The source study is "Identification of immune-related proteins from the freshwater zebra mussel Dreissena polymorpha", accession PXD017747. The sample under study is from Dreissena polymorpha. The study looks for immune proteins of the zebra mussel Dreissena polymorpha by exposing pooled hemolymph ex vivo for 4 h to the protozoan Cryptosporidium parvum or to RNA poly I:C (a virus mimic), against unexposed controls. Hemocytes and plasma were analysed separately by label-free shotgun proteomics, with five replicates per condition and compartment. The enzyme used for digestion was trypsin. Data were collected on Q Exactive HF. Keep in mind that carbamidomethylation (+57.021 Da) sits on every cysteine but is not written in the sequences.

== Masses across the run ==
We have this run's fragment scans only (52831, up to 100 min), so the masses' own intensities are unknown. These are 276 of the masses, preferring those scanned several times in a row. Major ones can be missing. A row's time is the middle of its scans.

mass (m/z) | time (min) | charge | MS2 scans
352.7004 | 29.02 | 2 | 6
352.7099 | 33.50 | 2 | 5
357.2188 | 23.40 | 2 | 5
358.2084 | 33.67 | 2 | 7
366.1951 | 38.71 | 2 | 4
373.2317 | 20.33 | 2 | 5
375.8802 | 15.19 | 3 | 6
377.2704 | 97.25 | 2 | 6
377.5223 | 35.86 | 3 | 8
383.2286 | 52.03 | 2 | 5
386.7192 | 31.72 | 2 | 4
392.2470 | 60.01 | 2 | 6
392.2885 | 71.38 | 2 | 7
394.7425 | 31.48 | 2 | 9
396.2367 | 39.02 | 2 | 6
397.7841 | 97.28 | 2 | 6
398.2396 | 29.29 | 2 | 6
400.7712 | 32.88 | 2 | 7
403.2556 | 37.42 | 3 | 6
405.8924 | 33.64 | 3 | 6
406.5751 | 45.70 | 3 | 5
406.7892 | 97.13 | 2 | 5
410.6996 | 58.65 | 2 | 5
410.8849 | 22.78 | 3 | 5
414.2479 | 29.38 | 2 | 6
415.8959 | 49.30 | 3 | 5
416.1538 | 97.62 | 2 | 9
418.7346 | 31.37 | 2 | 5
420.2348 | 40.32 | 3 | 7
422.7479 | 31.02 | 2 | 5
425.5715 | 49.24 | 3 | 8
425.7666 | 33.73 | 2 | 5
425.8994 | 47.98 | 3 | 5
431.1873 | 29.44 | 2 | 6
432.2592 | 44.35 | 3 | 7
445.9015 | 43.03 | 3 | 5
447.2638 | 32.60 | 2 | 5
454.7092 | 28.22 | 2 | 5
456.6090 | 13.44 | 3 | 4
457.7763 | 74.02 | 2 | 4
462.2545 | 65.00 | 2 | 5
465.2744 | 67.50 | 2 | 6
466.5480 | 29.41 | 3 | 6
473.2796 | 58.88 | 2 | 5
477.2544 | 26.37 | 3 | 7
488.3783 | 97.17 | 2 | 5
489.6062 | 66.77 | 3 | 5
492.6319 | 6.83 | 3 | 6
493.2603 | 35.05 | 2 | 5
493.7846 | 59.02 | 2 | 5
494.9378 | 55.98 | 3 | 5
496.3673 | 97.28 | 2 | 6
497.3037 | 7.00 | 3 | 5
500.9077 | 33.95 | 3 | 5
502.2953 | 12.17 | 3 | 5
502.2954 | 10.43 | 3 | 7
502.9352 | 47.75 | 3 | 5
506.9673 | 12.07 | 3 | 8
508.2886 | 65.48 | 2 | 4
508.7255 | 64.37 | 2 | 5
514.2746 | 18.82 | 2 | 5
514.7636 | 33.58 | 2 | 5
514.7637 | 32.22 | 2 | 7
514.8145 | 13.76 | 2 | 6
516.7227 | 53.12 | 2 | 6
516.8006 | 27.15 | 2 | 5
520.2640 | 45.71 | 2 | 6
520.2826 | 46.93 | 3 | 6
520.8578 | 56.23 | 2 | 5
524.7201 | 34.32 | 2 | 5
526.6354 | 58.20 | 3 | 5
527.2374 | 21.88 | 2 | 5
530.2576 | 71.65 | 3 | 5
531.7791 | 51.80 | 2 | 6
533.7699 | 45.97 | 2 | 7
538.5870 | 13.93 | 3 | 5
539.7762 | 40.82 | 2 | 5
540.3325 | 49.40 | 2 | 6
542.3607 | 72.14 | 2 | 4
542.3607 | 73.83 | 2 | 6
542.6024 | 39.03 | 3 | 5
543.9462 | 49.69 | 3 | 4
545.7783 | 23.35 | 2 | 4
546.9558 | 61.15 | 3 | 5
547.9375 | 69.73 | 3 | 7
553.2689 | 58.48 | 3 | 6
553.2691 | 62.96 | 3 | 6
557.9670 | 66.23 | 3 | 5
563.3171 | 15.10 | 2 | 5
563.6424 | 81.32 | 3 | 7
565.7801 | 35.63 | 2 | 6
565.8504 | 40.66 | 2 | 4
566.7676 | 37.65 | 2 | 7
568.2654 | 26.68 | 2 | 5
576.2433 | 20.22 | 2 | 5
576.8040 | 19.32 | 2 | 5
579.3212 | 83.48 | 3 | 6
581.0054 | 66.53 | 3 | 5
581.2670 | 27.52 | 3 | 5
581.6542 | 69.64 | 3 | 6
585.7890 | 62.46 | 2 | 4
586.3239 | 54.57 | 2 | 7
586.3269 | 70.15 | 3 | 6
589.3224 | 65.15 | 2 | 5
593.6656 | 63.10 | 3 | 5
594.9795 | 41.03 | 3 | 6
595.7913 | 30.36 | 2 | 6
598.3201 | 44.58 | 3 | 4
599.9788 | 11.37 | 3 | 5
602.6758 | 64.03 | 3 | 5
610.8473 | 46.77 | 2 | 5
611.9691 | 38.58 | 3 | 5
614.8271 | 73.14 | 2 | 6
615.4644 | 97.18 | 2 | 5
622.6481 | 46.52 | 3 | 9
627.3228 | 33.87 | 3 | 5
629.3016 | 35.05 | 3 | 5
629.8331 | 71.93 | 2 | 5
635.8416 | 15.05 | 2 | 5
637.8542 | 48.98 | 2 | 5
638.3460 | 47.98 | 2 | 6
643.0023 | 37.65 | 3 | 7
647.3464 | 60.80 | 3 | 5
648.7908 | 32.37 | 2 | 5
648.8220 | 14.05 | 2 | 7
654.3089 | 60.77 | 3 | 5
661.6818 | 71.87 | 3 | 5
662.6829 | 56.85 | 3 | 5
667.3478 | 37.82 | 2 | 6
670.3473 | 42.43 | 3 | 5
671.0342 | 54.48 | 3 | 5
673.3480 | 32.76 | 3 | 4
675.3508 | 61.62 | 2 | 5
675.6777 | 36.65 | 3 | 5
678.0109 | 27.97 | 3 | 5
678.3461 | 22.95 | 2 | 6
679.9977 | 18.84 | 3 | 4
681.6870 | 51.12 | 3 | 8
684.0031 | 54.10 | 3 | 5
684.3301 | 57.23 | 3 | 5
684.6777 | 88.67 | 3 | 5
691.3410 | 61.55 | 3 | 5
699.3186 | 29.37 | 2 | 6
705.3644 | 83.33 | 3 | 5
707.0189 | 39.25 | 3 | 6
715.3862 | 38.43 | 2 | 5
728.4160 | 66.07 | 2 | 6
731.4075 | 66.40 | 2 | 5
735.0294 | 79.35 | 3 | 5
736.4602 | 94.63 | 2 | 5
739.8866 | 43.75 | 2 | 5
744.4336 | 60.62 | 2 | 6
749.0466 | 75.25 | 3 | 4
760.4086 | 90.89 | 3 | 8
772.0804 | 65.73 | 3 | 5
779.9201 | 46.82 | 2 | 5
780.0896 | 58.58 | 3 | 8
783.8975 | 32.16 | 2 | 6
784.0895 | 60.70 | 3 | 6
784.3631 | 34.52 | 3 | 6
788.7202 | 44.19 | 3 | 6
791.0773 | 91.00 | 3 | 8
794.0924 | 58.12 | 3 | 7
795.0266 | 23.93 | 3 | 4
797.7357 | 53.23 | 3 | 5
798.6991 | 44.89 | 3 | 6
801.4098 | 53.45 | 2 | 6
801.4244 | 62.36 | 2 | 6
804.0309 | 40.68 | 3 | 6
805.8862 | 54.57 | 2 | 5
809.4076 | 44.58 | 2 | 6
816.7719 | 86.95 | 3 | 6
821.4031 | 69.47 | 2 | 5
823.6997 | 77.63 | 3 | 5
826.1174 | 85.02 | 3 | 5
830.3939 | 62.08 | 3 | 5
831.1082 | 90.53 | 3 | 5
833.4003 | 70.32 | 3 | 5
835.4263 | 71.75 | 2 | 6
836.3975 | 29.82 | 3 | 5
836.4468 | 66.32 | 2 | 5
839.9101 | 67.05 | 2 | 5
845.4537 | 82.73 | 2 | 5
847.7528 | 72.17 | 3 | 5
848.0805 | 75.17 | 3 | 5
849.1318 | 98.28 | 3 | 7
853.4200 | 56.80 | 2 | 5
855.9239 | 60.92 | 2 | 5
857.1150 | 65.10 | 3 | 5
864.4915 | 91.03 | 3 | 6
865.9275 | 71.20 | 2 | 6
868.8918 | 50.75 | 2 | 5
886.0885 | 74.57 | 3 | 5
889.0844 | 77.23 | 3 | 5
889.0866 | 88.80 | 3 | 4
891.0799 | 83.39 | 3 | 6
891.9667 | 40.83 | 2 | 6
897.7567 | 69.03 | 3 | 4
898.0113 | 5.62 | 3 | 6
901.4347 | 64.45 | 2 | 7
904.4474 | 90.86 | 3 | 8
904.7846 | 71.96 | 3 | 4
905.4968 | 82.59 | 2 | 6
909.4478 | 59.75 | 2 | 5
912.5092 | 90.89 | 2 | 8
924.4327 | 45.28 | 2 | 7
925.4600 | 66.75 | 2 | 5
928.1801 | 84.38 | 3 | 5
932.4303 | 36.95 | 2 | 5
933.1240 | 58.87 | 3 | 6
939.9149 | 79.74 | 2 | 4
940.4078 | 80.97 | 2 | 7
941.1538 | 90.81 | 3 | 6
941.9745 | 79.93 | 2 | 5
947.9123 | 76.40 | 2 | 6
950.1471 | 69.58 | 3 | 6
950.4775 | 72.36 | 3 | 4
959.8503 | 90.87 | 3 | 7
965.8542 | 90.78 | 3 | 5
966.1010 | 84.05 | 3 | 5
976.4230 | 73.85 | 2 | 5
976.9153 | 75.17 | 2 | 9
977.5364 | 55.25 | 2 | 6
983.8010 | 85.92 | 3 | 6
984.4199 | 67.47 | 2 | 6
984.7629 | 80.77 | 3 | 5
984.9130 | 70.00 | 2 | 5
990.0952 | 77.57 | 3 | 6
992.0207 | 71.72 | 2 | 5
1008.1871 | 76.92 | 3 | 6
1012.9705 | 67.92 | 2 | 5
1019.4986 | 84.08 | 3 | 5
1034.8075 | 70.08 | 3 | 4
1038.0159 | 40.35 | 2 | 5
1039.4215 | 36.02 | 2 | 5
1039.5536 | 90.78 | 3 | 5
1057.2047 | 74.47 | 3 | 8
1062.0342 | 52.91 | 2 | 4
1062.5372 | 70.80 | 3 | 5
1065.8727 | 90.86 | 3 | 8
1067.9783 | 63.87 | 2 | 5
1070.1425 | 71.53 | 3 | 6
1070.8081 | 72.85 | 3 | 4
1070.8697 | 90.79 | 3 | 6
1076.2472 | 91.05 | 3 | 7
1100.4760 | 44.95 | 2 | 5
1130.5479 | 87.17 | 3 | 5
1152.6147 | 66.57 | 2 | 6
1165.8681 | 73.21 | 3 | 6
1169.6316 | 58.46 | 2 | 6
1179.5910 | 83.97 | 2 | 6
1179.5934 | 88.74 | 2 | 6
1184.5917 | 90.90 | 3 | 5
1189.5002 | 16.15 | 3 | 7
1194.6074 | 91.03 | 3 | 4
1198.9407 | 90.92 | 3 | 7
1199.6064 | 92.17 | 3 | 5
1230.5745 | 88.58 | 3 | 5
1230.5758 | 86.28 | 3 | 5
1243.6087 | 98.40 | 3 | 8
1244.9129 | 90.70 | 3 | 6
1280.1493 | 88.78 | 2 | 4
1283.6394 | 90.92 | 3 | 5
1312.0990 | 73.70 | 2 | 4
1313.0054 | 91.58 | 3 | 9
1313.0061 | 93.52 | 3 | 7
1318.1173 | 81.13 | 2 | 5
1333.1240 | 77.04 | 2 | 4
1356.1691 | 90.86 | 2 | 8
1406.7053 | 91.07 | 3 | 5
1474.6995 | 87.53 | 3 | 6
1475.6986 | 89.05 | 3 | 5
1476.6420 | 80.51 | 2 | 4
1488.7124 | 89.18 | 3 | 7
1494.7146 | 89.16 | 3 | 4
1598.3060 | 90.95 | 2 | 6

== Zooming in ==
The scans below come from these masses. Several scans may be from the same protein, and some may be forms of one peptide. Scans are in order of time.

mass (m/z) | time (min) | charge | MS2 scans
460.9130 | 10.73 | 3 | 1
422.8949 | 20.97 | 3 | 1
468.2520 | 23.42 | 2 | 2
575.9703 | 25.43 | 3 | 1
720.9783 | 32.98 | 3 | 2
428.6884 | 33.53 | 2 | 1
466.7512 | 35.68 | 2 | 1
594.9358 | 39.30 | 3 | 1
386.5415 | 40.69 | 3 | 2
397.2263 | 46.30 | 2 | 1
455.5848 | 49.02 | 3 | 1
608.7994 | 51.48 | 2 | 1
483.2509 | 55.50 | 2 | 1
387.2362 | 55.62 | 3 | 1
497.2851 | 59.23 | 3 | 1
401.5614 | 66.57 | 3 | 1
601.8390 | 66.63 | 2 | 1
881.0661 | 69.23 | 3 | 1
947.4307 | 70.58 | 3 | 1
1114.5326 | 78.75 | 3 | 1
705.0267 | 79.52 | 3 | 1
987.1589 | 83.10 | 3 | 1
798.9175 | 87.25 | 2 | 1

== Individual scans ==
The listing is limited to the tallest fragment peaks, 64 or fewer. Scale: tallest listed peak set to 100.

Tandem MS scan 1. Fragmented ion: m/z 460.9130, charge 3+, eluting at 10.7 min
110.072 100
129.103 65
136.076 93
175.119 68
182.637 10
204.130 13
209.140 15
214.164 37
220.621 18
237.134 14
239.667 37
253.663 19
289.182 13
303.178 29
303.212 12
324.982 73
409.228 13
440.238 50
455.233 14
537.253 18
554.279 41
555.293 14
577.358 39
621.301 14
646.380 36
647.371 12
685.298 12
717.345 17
Candidate peptides:
1. HRIVASYNHQR (prob. 99%)
Fragment ions: {"110.072": "Imm-H", "136.076": "Imm-Y", "175.119": "y1+", "440.238": "y3+", "554.279": "y4+", "577.358": "b5+", "646.380": "b6-H2O+", "303.178": "y2+", "253.663": "b4++", "220.621": "y3++", "537.253": "y4-NH3+", "717.345": "y5+", "455.233": "precursor-NH3+++", "204.130": "b3++", "289.182": "b5++", "647.371": "b6-NH3+"}

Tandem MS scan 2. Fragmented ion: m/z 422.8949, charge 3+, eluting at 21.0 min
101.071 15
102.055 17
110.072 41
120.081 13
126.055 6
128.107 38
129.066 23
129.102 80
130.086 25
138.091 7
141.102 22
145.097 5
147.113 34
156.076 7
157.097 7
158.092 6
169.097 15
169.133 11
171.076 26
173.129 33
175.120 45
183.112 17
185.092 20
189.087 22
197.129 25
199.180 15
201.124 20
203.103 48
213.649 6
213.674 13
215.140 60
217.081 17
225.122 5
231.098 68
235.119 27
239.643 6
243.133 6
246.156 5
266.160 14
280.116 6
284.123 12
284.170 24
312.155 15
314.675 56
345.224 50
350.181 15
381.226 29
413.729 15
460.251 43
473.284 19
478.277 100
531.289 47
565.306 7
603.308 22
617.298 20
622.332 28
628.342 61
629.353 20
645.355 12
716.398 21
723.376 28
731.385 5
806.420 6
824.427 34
Candidate peptides:
1. VTEITTGSPPHK (prob. 99%)
Fragment ions: {"478.277": "y4+", "129.102": "y1-H2O+", "460.251": "y9-H2O++", "110.072": "Imm-H", "147.113": "y1+", "824.427": "y8+", "173.129": "a2+", "381.226": "y3+", "723.376": "y7+", "622.332": "y6+", "130.086": "y1-NH3+", "284.170": "y2+", "201.124": "b2+", "183.112": "b2-H2O+", "102.055": "Imm-E", "312.155": "b3-H2O+", "266.160": "y2-H2O+", "565.306": "y5+", "806.420": "y8-H2O+", "239.643": "y4++"}

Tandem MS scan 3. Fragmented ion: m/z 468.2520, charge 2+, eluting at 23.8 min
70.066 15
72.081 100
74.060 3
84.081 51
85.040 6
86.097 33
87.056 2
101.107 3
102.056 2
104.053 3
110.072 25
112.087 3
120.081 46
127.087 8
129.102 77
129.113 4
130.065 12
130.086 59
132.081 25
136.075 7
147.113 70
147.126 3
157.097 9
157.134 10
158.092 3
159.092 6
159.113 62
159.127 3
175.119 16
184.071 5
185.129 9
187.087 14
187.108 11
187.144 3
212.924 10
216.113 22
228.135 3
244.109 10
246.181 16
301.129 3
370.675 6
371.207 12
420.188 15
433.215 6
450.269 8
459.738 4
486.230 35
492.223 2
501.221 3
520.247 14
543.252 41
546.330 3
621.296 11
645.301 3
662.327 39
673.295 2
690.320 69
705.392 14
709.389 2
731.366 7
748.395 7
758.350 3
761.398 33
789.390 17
Candidate peptides:
1. RVDDGFVK (prob. 95%)
Fragment ions: {"72.081": "Imm-V", "129.102": "y1-H2O+", "147.113": "y1+", "690.320": "b6+", "130.086": "y1-NH3+", "84.081": "Imm-K-NH3", "120.081": "Imm-F", "543.252": "b5+", "662.327": "a6+", "486.230": "b4+", "761.398": "a7+", "789.390": "b7+", "246.181": "y2+", "371.207": "b3+", "450.269": "y4+", "459.738": "precursor-NH3++", "129.113": "a1+", "112.087": "Imm-R-NH3", "101.107": "Imm-K", "673.295": "b6-NH3+"}
Looks chimeric with: GWGVAGDHTSGGGSR (3+, m/z 467.55): y1+ 175.119, b2+ 244.109, b3+ 301.129, y5+ 433.215, y6+ 520.247, y7+ 621.296, y8+ 758.350

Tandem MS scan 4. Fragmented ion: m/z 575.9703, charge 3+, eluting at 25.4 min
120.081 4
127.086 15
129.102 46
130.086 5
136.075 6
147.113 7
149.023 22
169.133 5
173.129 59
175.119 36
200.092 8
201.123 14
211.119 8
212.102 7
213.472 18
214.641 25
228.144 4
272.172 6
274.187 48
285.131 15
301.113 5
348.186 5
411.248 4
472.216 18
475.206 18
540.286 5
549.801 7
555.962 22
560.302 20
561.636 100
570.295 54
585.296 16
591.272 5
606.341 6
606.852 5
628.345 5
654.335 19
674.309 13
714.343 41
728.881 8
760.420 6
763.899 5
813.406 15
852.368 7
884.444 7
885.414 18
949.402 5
Candidate peptides: unknown

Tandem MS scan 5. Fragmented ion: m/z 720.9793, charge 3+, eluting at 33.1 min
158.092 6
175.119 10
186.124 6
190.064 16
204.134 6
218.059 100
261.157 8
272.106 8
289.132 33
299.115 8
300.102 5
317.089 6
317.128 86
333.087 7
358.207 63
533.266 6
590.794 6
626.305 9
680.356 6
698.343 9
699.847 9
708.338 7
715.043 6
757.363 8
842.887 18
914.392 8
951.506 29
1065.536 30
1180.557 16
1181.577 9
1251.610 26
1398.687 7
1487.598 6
Candidate peptides:
1. CGVCGDNFADNPRPNEPGGK (prob. 99%)
Fragment ions: {"218.059": "b2+", "317.128": "b3+", "358.207": "y4+", "289.132": "a3+", "1065.536": "y10+", "951.506": "y9+", "1251.610": "y12+", "842.887": "y16++", "1180.557": "y11+", "190.064": "a2+", "626.305": "y12++", "698.343": "y7+", "699.847": "y13++", "914.392": "y17-NH3++", "299.115": "b3-H2O+", "261.157": "y3+", "333.087": "internal CGD", "1398.687": "y13+", "204.134": "y2+", "590.794": "y11++", "186.124": "y2-H2O+", "533.266": "y10++"}

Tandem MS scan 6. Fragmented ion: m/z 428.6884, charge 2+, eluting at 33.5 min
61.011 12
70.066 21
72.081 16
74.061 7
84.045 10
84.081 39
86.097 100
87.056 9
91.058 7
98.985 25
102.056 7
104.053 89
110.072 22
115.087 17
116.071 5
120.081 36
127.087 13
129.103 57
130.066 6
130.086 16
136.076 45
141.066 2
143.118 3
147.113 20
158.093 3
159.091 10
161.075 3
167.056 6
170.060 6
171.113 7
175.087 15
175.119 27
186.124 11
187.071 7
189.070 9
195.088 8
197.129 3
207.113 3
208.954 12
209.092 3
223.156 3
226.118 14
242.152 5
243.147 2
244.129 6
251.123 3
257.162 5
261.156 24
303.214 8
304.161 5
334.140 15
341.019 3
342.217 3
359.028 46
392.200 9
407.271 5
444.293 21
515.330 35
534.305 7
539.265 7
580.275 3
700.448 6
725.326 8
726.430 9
Candidate peptides:
1. MGEFMNK (prob. 90%)
Fragment ions: {"104.053": "Imm-M", "129.103": "y1-H2O+", "84.081": "Imm-K-NH3", "120.081": "Imm-F", "261.156": "y2+", "147.113": "y1+", "130.086": "y1-NH3+", "334.140": "internal GEF", "84.045": "Imm-E-H2O", "87.056": "Imm-N", "392.200": "y3+", "189.070": "b2+", "725.326": "y6+", "102.056": "Imm-E", "539.265": "y4+", "244.129": "y2-NH3+", "161.075": "a2+", "243.147": "y2-H2O+"}

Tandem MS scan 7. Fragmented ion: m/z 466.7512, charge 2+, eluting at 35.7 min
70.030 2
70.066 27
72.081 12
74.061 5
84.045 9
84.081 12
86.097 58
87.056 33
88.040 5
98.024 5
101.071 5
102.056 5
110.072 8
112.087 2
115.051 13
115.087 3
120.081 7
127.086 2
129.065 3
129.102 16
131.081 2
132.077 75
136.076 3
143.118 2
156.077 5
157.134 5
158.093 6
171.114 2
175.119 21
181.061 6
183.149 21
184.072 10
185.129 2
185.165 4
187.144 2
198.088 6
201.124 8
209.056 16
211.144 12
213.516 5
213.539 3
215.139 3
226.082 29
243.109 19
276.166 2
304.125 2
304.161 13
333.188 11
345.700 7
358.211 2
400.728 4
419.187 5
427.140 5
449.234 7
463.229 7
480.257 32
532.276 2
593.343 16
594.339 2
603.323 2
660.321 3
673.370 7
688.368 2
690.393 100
Candidate peptides:
1. NQPIFGTR (prob. 99%)
Fragment ions: {"690.393": "y6+", "86.097": "Imm-L/I", "87.056": "a1+", "480.257": "y4+", "226.082": "b2-NH3+", "70.066": "Imm-P", "183.149": "internal PI-CO", "175.119": "y1+", "243.109": "b2+", "593.343": "y5+", "211.144": "internal PI", "333.188": "y3+", "84.045": "Imm-Q-NH3", "345.700": "y6++", "673.370": "y6-NH3+", "463.229": "y4-NH3+", "120.081": "Imm-F", "158.093": "y1-NH3+", "101.071": "Imm-Q", "74.061": "Imm-T", "400.728": "y7-H2O++", "112.087": "Imm-R-NH3", "358.211": "internal PIF", "276.166": "y2+"}

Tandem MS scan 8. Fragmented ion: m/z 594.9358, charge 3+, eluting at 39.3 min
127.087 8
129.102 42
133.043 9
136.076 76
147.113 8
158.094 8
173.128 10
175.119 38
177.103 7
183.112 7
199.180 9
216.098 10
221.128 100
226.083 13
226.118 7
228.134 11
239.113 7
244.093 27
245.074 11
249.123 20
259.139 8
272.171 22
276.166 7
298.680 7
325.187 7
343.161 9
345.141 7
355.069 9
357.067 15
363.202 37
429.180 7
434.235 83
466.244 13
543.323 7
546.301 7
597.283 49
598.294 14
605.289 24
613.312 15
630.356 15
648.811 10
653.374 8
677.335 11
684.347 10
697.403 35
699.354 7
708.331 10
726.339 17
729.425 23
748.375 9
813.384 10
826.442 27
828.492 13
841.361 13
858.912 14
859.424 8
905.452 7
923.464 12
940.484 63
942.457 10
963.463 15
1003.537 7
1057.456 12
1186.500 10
Candidate peptides:
1. LNTHFAEEDEYASTR (prob. 99%)
Fragment ions: {"434.235": "y4+", "136.076": "Imm-Y", "175.119": "y1+", "363.202": "y3+", "726.339": "y6+", "613.312": "b5+", "841.361": "y7+", "466.244": "b4+", "1057.456": "b9+", "228.134": "b2+", "684.347": "b6+", "813.384": "b7+", "708.331": "y6-H2O+", "1186.500": "b10+", "158.094": "y1-NH3+", "259.139": "y2-NH3+", "276.166": "y2+"}
Looks chimeric with: SSSVVVSGTPIR (2+, m/z 594.83): y5+ 543.323, y6+ 630.356, y7+ 729.425, y8+ 828.492

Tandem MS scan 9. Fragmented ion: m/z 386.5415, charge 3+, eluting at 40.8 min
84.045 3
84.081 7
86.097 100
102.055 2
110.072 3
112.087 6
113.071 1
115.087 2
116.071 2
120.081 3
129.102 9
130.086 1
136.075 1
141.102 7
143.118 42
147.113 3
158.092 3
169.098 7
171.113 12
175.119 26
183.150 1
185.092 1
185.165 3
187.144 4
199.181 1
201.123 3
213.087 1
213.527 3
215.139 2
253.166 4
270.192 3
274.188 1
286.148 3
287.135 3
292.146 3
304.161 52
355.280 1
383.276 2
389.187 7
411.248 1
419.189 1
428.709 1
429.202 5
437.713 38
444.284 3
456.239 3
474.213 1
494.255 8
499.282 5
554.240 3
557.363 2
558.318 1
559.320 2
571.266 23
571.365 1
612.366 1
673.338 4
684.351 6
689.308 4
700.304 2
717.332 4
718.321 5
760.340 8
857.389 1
Candidate peptides:
1. GLIPAMRDER (prob. 99%)
Fragment ions: {"86.097": "Imm-L/I", "304.161": "y2+", "143.118": "a2+", "437.713": "y7++", "175.119": "y1+", "571.266": "internal PAMRD", "171.113": "b2+", "760.340": "y6-NH3+", "494.255": "y8++", "141.102": "internal PA-CO", "389.187": "y6++", "169.098": "internal PA", "112.087": "Imm-R-NH3", "429.202": "y7-NH3++", "689.308": "y5-NH3+", "292.146": "y7+++", "84.045": "Imm-E-H2O", "158.092": "y1-NH3+", "456.239": "internal PAMR", "286.148": "y2-H2O+", "287.135": "y2-NH3+", "700.304": "internal PAMRDE", "102.055": "Imm-E", "428.709": "y7-H2O++", "857.389": "y7-NH3+", "419.189": "y3+", "474.213": "internal AMRD"}

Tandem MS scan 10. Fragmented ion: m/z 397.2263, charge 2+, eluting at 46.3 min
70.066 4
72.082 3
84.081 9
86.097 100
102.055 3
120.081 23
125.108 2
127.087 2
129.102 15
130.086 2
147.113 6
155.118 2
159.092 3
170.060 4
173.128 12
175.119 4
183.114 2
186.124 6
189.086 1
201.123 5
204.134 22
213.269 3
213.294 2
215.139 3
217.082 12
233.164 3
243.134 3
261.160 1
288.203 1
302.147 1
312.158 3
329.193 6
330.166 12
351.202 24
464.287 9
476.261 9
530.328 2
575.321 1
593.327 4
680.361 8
Candidate peptides:
1. LSELFGK (prob. 99%)
Fragment ions: {"86.097": "Imm-L/I", "351.202": "y3+", "120.081": "Imm-F", "204.134": "y2+", "129.102": "y1-H2O+", "173.128": "a2+", "217.082": "internal SE", "330.166": "b3+", "84.081": "Imm-K-NH3", "464.287": "y4+", "680.361": "y6+", "147.113": "y1+", "186.124": "y2-H2O+", "201.123": "b2+", "593.327": "y5+", "312.158": "b3-H2O+", "102.055": "Imm-E", "243.134": "internal EL", "233.164": "internal LF-CO", "215.139": "internal EL-CO", "130.086": "y1-NH3+", "183.114": "b2-H2O+", "189.086": "internal SE-CO", "575.321": "y5-H2O+", "261.160": "internal LF"}

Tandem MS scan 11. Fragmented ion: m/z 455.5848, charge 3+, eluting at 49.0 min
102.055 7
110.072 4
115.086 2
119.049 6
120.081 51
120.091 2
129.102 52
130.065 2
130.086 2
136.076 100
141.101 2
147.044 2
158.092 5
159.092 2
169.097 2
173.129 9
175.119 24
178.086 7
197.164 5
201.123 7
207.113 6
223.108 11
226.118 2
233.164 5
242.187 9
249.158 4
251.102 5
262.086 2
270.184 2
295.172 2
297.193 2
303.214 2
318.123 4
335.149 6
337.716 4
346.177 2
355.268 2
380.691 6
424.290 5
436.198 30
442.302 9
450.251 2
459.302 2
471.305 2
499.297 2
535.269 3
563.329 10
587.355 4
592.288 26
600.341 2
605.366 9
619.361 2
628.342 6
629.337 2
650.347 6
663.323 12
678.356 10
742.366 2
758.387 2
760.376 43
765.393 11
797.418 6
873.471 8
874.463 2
Candidate peptides:
1. YSLKLPAGVTCR (prob. 99%)
Fragment ions: {"136.076": "Imm-Y", "760.376": "y7+", "436.198": "y3+", "592.288": "y5+", "175.119": "y1+", "663.323": "y6+", "223.108": "a2+", "442.302": "internal SLKL", "173.129": "internal SL-CO", "605.366": "b5+", "242.187": "internal LK", "201.123": "internal SL", "335.149": "y2+", "380.691": "y7++", "158.092": "y1-NH3+", "251.102": "b2+", "318.123": "y2-NH3+", "587.355": "b5-H2O+", "535.269": "y4+", "226.118": "internal PAG", "355.268": "internal LKL", "141.101": "internal PA-CO", "346.177": "b3-H2O+", "742.366": "y7-H2O+", "262.086": "internal TC", "169.097": "internal PA"}

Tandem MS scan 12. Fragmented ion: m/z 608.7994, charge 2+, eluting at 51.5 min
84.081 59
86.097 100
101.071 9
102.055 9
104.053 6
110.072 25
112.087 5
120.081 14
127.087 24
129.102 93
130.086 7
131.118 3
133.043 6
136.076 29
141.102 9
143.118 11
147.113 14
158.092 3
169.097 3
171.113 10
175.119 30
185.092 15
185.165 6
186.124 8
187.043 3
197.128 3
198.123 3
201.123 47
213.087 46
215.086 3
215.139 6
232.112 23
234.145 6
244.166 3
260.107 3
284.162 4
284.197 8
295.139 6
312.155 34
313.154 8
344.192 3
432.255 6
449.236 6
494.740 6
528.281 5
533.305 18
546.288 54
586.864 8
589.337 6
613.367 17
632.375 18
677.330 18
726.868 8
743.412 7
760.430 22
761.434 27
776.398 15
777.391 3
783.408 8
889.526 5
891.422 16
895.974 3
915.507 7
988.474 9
Candidate peptides:
1. DIPDVMPSQSK (prob. 99%)
Fragment ions: {"86.097": "Imm-L/I", "129.102": "y1-H2O+", "84.081": "Imm-K-NH3", "546.288": "y5+", "201.123": "a2+", "312.155": "internal PDV", "677.330": "y6+", "891.422": "y8+", "776.398": "y7+", "147.113": "y1+", "101.071": "Imm-Q", "988.474": "y9+", "130.086": "y1-NH3+", "449.236": "y4+", "104.053": "Imm-M", "494.740": "y9++", "234.145": "y2+", "528.281": "y5-H2O+", "344.192": "y3-H2O+"}

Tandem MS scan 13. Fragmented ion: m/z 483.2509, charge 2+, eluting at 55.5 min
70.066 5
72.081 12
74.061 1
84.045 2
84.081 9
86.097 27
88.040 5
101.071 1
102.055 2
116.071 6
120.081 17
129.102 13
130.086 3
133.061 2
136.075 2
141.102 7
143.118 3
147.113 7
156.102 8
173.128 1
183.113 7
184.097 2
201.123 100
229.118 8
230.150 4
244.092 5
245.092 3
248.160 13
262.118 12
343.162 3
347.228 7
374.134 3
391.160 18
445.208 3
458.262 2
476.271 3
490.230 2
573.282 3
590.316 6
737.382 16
Candidate peptides:
1. DIFNEVTK (prob. 99%)
Fragment ions: {"201.123": "a2+", "86.097": "Imm-L/I", "391.160": "internal FNE", "120.081": "Imm-F", "737.382": "y6+", "248.160": "y2+", "129.102": "y1-H2O+", "72.081": "Imm-V", "262.118": "internal FN", "84.081": "Imm-K-NH3", "229.118": "b2+", "347.228": "y3+", "147.113": "y1+", "590.316": "y5+", "244.092": "internal NE", "88.040": "a1+", "230.150": "y2-H2O+", "130.086": "y1-NH3+", "573.282": "y5-NH3+", "343.162": "internal NEV", "476.271": "y4+", "490.230": "b4+", "458.262": "y4-H2O+", "102.055": "Imm-E", "84.045": "Imm-E-H2O", "74.061": "Imm-T"}

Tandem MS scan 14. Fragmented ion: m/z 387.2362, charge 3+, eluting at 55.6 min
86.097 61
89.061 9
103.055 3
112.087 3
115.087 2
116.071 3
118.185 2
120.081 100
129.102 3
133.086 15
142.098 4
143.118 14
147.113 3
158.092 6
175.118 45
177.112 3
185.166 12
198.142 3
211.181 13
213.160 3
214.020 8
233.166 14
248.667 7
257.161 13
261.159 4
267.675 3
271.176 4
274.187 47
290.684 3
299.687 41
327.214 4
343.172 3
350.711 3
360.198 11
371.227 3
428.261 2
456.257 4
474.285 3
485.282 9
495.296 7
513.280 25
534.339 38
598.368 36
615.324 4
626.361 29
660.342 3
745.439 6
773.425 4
Candidate peptides:
1. GLREGLFLVR (prob. 99%)
Fragment ions: {"120.081": "Imm-F", "86.097": "Imm-L/I", "274.187": "y2+", "175.118": "y1+", "534.339": "y4+", "598.368": "a6+", "626.361": "b6+", "513.280": "b5+", "143.118": "a2+", "233.166": "internal LF-CO", "257.161": "y2-NH3+", "185.166": "internal LV-CO", "485.282": "a5+", "495.296": "y8++", "745.439": "a7+", "158.092": "y1-NH3+", "773.425": "b7+", "261.159": "internal LF", "327.214": "b3+", "456.257": "b4+", "343.172": "internal REG", "112.087": "Imm-R-NH3", "267.675": "y4++", "213.160": "internal LV", "428.261": "a4+"}

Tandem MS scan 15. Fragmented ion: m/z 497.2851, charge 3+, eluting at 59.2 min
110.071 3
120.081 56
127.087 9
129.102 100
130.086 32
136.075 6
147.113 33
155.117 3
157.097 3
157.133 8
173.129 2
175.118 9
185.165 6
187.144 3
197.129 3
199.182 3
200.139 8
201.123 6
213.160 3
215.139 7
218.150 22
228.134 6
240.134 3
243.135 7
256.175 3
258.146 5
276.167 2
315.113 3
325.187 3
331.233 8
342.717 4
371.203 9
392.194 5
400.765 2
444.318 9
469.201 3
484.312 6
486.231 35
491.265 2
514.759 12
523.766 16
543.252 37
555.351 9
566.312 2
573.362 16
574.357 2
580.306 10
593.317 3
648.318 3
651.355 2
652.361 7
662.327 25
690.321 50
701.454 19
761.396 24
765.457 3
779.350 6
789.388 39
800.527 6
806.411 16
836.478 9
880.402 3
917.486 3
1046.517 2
Against scan 3, this peptide measures about 554.34 Da heavier. Recurring here: scan 3's b3+, b4+, b5+, b6+, b7+ and y1+. Moved by the same mass: that scan's y2+ to 800.527 (y7+ here).
Candidate peptides:
1. RVDDGFVKELLAK (prob. 99%)
Fragment ions: {"129.102": "y1-H2O+", "120.081": "b2-NH3++", "690.321": "b6+", "789.388": "b7+", "543.252": "b5+", "486.231": "b4+", "147.113": "y1+", "130.086": "y1-NH3+", "662.327": "a6+", "761.396": "a7+", "218.150": "y2+", "701.454": "y6+", "523.766": "b9++", "573.362": "y5+", "514.759": "b9-H2O++", "580.306": "b10++", "444.318": "y4+", "555.351": "y5-H2O+", "371.203": "b3+", "200.139": "y2-H2O+", "331.233": "y3+", "215.139": "internal EL-CO", "243.135": "internal EL", "800.527": "y7+", "201.123": "y2-NH3+", "484.312": "internal KELL", "258.146": "internal KE", "342.717": "y6-NH3++", "917.486": "b8+", "256.175": "b2+", "240.134": "internal KE-H2O", "469.201": "b4-NH3+", "1046.517": "b9+", "400.765": "y7++"}

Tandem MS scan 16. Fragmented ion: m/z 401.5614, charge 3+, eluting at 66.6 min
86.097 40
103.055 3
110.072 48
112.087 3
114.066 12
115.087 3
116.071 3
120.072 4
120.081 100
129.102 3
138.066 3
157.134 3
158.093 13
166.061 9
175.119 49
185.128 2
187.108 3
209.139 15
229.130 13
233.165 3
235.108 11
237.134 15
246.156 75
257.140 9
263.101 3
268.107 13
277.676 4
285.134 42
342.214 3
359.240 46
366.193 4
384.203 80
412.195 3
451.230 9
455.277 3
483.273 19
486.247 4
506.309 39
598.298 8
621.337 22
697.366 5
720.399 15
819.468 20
Candidate peptides:
1. VFHVVDFLAR (prob. 98%)
Fragment ions: {"120.081": "Imm-F", "384.203": "b3+", "246.156": "y2+", "175.119": "y1+", "110.072": "Imm-H", "359.240": "y3+", "285.134": "internal FH", "86.097": "Imm-L/I", "506.309": "y4+", "621.337": "y5+", "819.468": "y7+", "483.273": "b4+", "237.134": "internal HV", "209.139": "internal HV-CO", "720.399": "y6+", "158.093": "y1-NH3+", "235.108": "internal DF-CO", "451.230": "internal HVVD", "257.140": "internal FH-CO", "697.366": "b6+", "366.193": "b3-H2O+", "112.087": "Imm-R-NH3", "455.277": "a4+", "157.134": "internal LA-CO", "263.101": "internal DF", "342.214": "y3-NH3+", "185.128": "internal LA"}

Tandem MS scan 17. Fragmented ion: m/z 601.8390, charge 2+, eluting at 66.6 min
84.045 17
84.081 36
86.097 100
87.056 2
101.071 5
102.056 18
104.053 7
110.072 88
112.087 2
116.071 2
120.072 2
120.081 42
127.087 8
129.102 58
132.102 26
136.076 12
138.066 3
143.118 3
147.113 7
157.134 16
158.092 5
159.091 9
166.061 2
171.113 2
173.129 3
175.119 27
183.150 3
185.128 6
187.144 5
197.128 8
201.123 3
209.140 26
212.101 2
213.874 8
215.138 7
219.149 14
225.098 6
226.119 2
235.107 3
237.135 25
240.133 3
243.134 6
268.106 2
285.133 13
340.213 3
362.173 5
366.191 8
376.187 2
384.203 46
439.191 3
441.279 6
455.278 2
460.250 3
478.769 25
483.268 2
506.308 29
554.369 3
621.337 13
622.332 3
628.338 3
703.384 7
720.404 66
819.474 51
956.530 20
Same neutral mass as scan 16, at another charge and at about the same time. Shared peaks include that scan's b3+, b4+, y1+, y4+, y5+, y6+ and y7+.
Candidate peptides:
1. VFHVVDFLAR (prob. 99%)
Fragment ions: {"86.097": "Imm-L/I", "110.072": "Imm-H", "720.404": "y6+", "819.474": "y7+", "384.203": "b3+", "120.081": "Imm-F", "506.308": "y4+", "175.119": "y1+", "209.140": "internal HV-CO", "478.769": "y8++", "237.135": "internal HV", "956.530": "y8+", "157.134": "internal LA-CO", "219.149": "a2+", "621.337": "y5+", "285.133": "internal FH", "366.191": "b3-H2O+", "703.384": "y6-NH3+", "185.128": "internal LA", "158.092": "y1-NH3+", "362.173": "internal VDF", "483.268": "b4+", "455.278": "a4+", "376.187": "internal DFL", "112.087": "Imm-R-NH3"}

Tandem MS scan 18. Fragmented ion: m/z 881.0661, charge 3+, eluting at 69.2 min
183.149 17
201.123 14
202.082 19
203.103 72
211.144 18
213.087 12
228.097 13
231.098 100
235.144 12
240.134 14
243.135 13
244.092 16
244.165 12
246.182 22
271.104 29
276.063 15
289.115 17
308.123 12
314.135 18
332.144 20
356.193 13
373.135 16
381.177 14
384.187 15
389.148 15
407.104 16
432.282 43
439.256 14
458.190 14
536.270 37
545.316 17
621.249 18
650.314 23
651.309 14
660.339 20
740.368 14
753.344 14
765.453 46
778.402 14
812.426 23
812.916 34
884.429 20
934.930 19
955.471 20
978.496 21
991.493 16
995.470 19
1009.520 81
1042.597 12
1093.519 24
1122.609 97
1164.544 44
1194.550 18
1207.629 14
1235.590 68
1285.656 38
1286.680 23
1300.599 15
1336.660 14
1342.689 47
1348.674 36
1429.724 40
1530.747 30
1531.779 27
Candidate peptides:
1. SGGSLNEEMCDIIAADEAKNPYEK (prob. 90%)
Fragment ions: {"1235.590": "y11+", "1164.544": "y10+", "536.270": "y4+", "1348.674": "y12+", "271.104": "b4-H2O+", "1093.519": "y9+", "650.314": "y5+", "978.496": "y8+", "202.082": "b3+", "289.115": "b4+", "407.104": "internal MCD", "373.135": "internal NEE", "389.148": "internal CDI", "384.187": "b5-H2O+", "778.402": "y6+"}

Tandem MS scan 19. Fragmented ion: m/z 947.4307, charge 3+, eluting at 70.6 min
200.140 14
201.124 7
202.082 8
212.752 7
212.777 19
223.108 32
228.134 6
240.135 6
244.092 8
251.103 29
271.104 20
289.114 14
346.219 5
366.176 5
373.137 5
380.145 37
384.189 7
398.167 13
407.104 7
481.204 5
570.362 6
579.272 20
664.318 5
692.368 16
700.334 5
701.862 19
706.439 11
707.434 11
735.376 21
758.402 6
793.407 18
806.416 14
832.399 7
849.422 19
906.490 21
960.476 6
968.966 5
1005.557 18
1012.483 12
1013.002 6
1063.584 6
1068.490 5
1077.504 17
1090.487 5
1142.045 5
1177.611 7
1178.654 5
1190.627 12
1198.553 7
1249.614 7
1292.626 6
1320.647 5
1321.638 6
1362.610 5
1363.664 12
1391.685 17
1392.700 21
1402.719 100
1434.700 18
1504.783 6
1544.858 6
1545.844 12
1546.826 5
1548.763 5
Candidate peptides: not identified

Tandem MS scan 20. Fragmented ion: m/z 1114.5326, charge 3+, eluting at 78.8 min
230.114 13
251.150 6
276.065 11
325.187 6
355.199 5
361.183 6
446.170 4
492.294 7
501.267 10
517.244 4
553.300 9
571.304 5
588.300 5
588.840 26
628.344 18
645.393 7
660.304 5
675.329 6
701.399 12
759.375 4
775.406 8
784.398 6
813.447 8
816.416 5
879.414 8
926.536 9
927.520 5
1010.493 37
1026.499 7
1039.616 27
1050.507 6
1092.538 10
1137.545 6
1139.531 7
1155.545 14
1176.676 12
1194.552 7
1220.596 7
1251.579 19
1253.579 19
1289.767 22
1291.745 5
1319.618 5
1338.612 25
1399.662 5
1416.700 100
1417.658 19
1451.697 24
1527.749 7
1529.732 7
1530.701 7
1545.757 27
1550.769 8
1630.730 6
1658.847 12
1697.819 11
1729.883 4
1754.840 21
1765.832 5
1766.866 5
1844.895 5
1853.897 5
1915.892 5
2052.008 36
Candidate peptides:
1. GLCDVGTITIPVQAHFGSTDDYIGFSSPADAK selected as M+2 (prob. 90%)
Fragment ions: {"2052.008": "b20-H2O+", "1545.757": "b15-NH3+", "1253.579": "y12-NH3+", "1155.545": "y11+", "501.267": "y5+", "879.414": "y9+", "1026.499": "b20-H2O++", "1137.545": "y11-H2O+", "1630.730": "y16+", "325.187": "internal PVQ", "675.329": "y7+", "1766.866": "b17+", "588.300": "y6+", "1853.897": "b18+", "446.170": "b4+"}

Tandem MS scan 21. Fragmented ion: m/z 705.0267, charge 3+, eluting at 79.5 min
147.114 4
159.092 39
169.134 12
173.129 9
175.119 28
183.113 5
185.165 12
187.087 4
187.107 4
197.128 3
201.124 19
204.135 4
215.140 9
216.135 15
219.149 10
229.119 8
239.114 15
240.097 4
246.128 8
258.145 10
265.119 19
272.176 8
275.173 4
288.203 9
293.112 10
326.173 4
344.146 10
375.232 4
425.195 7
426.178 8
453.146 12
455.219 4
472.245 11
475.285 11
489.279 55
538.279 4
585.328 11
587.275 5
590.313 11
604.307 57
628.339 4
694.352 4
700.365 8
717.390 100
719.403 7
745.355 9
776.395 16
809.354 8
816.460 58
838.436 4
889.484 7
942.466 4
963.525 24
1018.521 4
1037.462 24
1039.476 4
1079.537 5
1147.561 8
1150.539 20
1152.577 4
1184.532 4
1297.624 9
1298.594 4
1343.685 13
Candidate peptides:
1. YECLKDLDLFVLDNSIR (prob. 99%)
Fragment ions: {"717.390": "y6+", "816.460": "y7+", "604.307": "y5+", "489.279": "y4+", "175.119": "y1+", "963.525": "y8+", "1037.462": "b8+", "1150.539": "b9+", "265.119": "a2+", "201.124": "internal SI", "453.146": "b3+", "293.112": "b2+", "344.146": "internal DLD", "288.203": "y2+", "173.129": "internal SI-CO", "1297.624": "b10+", "700.365": "y6-NH3+", "229.119": "internal DL", "809.354": "b6+", "183.113": "internal SI-H2O", "587.275": "y5-NH3+", "375.232": "y3+"}

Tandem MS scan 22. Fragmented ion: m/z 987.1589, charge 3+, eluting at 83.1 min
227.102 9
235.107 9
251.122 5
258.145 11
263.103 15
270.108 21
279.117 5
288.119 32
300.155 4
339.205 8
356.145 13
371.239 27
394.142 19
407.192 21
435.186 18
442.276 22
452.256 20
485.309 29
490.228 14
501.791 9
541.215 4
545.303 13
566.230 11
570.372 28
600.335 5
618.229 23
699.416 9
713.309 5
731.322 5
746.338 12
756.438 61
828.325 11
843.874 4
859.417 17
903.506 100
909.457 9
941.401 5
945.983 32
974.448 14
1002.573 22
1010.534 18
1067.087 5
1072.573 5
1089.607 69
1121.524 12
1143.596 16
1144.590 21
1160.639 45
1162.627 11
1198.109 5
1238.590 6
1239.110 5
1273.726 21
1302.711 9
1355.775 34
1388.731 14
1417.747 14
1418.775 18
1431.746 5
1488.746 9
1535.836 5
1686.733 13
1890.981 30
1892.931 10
Candidate peptides:
1. ATDFMFDLKPEEFDLASVFGEKAPVR (prob. 99%)
Fragment ions: {"903.506": "y8+", "1089.607": "y10+", "756.438": "y7+", "1160.639": "y11+", "288.119": "b3+", "945.983": "y17++", "1890.981": "y17+", "570.372": "y5+", "371.239": "y3+", "1002.573": "y9+", "442.276": "y4+", "270.108": "b3-H2O+", "407.192": "a4+", "1273.726": "y12+", "452.256": "y8++", "394.142": "internal DFM", "435.186": "b4+", "263.103": "internal DF", "1686.733": "b14+", "545.303": "y10++", "356.145": "internal PEE", "566.230": "b5+", "258.145": "internal EK", "828.325": "b7+", "699.416": "y6+", "235.107": "internal DF-CO", "227.102": "internal PE", "501.791": "y9++", "1535.836": "y14+", "279.117": "internal FM", "251.122": "internal FM-CO", "941.401": "b8+", "731.322": "internal PEEFDL", "1072.573": "y10-NH3+", "843.874": "b14++", "300.155": "internal DLA", "541.215": "internal DFMF"}

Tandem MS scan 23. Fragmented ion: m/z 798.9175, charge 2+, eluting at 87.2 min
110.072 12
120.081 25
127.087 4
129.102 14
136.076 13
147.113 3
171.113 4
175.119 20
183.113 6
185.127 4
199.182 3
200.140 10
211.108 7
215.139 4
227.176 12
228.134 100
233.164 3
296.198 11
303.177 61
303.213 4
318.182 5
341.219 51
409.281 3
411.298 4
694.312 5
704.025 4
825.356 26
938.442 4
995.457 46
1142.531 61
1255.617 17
Candidate peptides:
1. LNLLFGIMFEDQR selected as M+1 (prob. 99%)
Fragment ions: {"228.134": "b2+", "1142.531": "y9+", "303.177": "y2+", "341.219": "b3+", "995.457": "y8+", "825.356": "y6+", "120.081": "Imm-F", "175.119": "y1+", "1255.617": "y10+", "227.176": "internal LL", "200.140": "a2+", "211.108": "b2-NH3+", "694.312": "y5+", "318.182": "internal LFG", "938.442": "y7+", "171.113": "internal GI", "199.182": "internal LL-CO"}

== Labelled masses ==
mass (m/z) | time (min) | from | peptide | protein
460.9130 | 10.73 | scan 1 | HRIVASYNHQR | EF-hand domain-containing protein (A0A9D4M6Z6)
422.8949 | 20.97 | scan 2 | VTEITTGSPPHK | EF-hand domain-containing protein (A0A9D4M6Z6)
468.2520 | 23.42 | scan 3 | RVDDGFVK | EF-hand domain-containing protein (A0A9D4M6Z6)
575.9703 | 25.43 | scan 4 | unknown | -
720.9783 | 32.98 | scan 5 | CGVCGDNFADNPRPNEPGGK | Chitin-binding type-4 domain-containing protein (A0A9D4FNR9)
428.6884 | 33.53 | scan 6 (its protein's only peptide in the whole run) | MGEFMNK | Dienelactone hydrolase domain-containing protein (A0A9D4DHS5) (rests on one peptide)
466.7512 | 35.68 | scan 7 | NQPIFGTR | EF-hand domain-containing protein (A0A9D4M6Z6)
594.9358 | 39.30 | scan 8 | LNTHFAEEDEYASTR | Tyrosine-protein kinase (A0A9D4CD60)
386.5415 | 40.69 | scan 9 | GLIPAMRDER | EF-hand domain-containing protein (A0A9D4M6Z6)
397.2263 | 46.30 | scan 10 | LSELFGK | EF-hand domain-containing protein (A0A9D4M6Z6)
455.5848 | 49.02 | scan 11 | YSLKLPAGVTCR | Chitin-binding type-4 domain-containing protein (A0A9D4FNR9)
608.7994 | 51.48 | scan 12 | DIPDVMPSQSK | EF-hand domain-containing protein (A0A9D4M6Z6)
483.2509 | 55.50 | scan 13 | DIFNEVTK | EF-hand domain-containing protein (A0A9D4M6Z6)
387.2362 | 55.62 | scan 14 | GLREGLFLVR | Tyrosine-protein kinase (A0A9D4CD60)
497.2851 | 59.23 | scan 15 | RVDDGFVKELLAK | EF-hand domain-containing protein (A0A9D4M6Z6)
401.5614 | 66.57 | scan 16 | VFHVVDFLAR | EF-hand domain-containing protein (A0A9D4M6Z6)
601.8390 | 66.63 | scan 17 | VFHVVDFLAR | EF-hand domain-containing protein (A0A9D4M6Z6)
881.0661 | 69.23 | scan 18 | SGGSLNEEMCDIIAADEAKNPYEK | EF-hand domain-containing protein (A0A9D4M6Z6)
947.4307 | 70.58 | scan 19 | unknown | -
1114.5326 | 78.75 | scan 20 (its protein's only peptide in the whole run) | GLCDVGTITIPVQAHFGSTDDYIGFSSPADAK selected as M+2 | Dienelactone hydrolase domain-containing protein (A0A9D4DHS5) (rests on one peptide)
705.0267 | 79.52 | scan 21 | YECLKDLDLFVLDNSIR | EF-hand domain-containing protein (A0A9D4M6Z6)
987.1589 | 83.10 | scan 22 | ATDFMFDLKPEEFDLASVFGEKAPVR | EF-hand domain-containing protein (A0A9D4M6Z6)
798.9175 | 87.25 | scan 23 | LNLLFGIMFEDQR selected as M+1 | EF-hand domain-containing protein (A0A9D4M6Z6)

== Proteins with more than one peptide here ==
- Scans 1, 2, 3, 7, 9, 10, 12, 13, 15, 16, 17, 18, 21, 22 and 23: 14 peptides of EF-hand domain-containing protein (DPMN_034142, A0A9D4M6Z6). These scans cover residues 24-40, 57-64, 69-92, 182-192, 194-216, 317-362, 376-382, 423-446 and 541-550 of its 558 residues.
- Scans 5 and 11: 2 peptides of Chitin-binding type-4 domain-containing protein (DPMN_153369, A0A9D4FNR9). These scans cover residues 148-167 and 241-252 of its 362 residues.
- Scans 6 and 20: 2 peptides of Dienelactone hydrolase domain-containing protein (DPMN_183205, A0A9D4DHS5). These scans cover residues 158-189 and 235-241 of its 244 residues.
- Scans 8 and 14: 2 peptides of Tyrosine-protein kinase (DPMN_064940, A0A9D4CD60). These scans cover residues 358-367 and 892-906 of its 916 residues.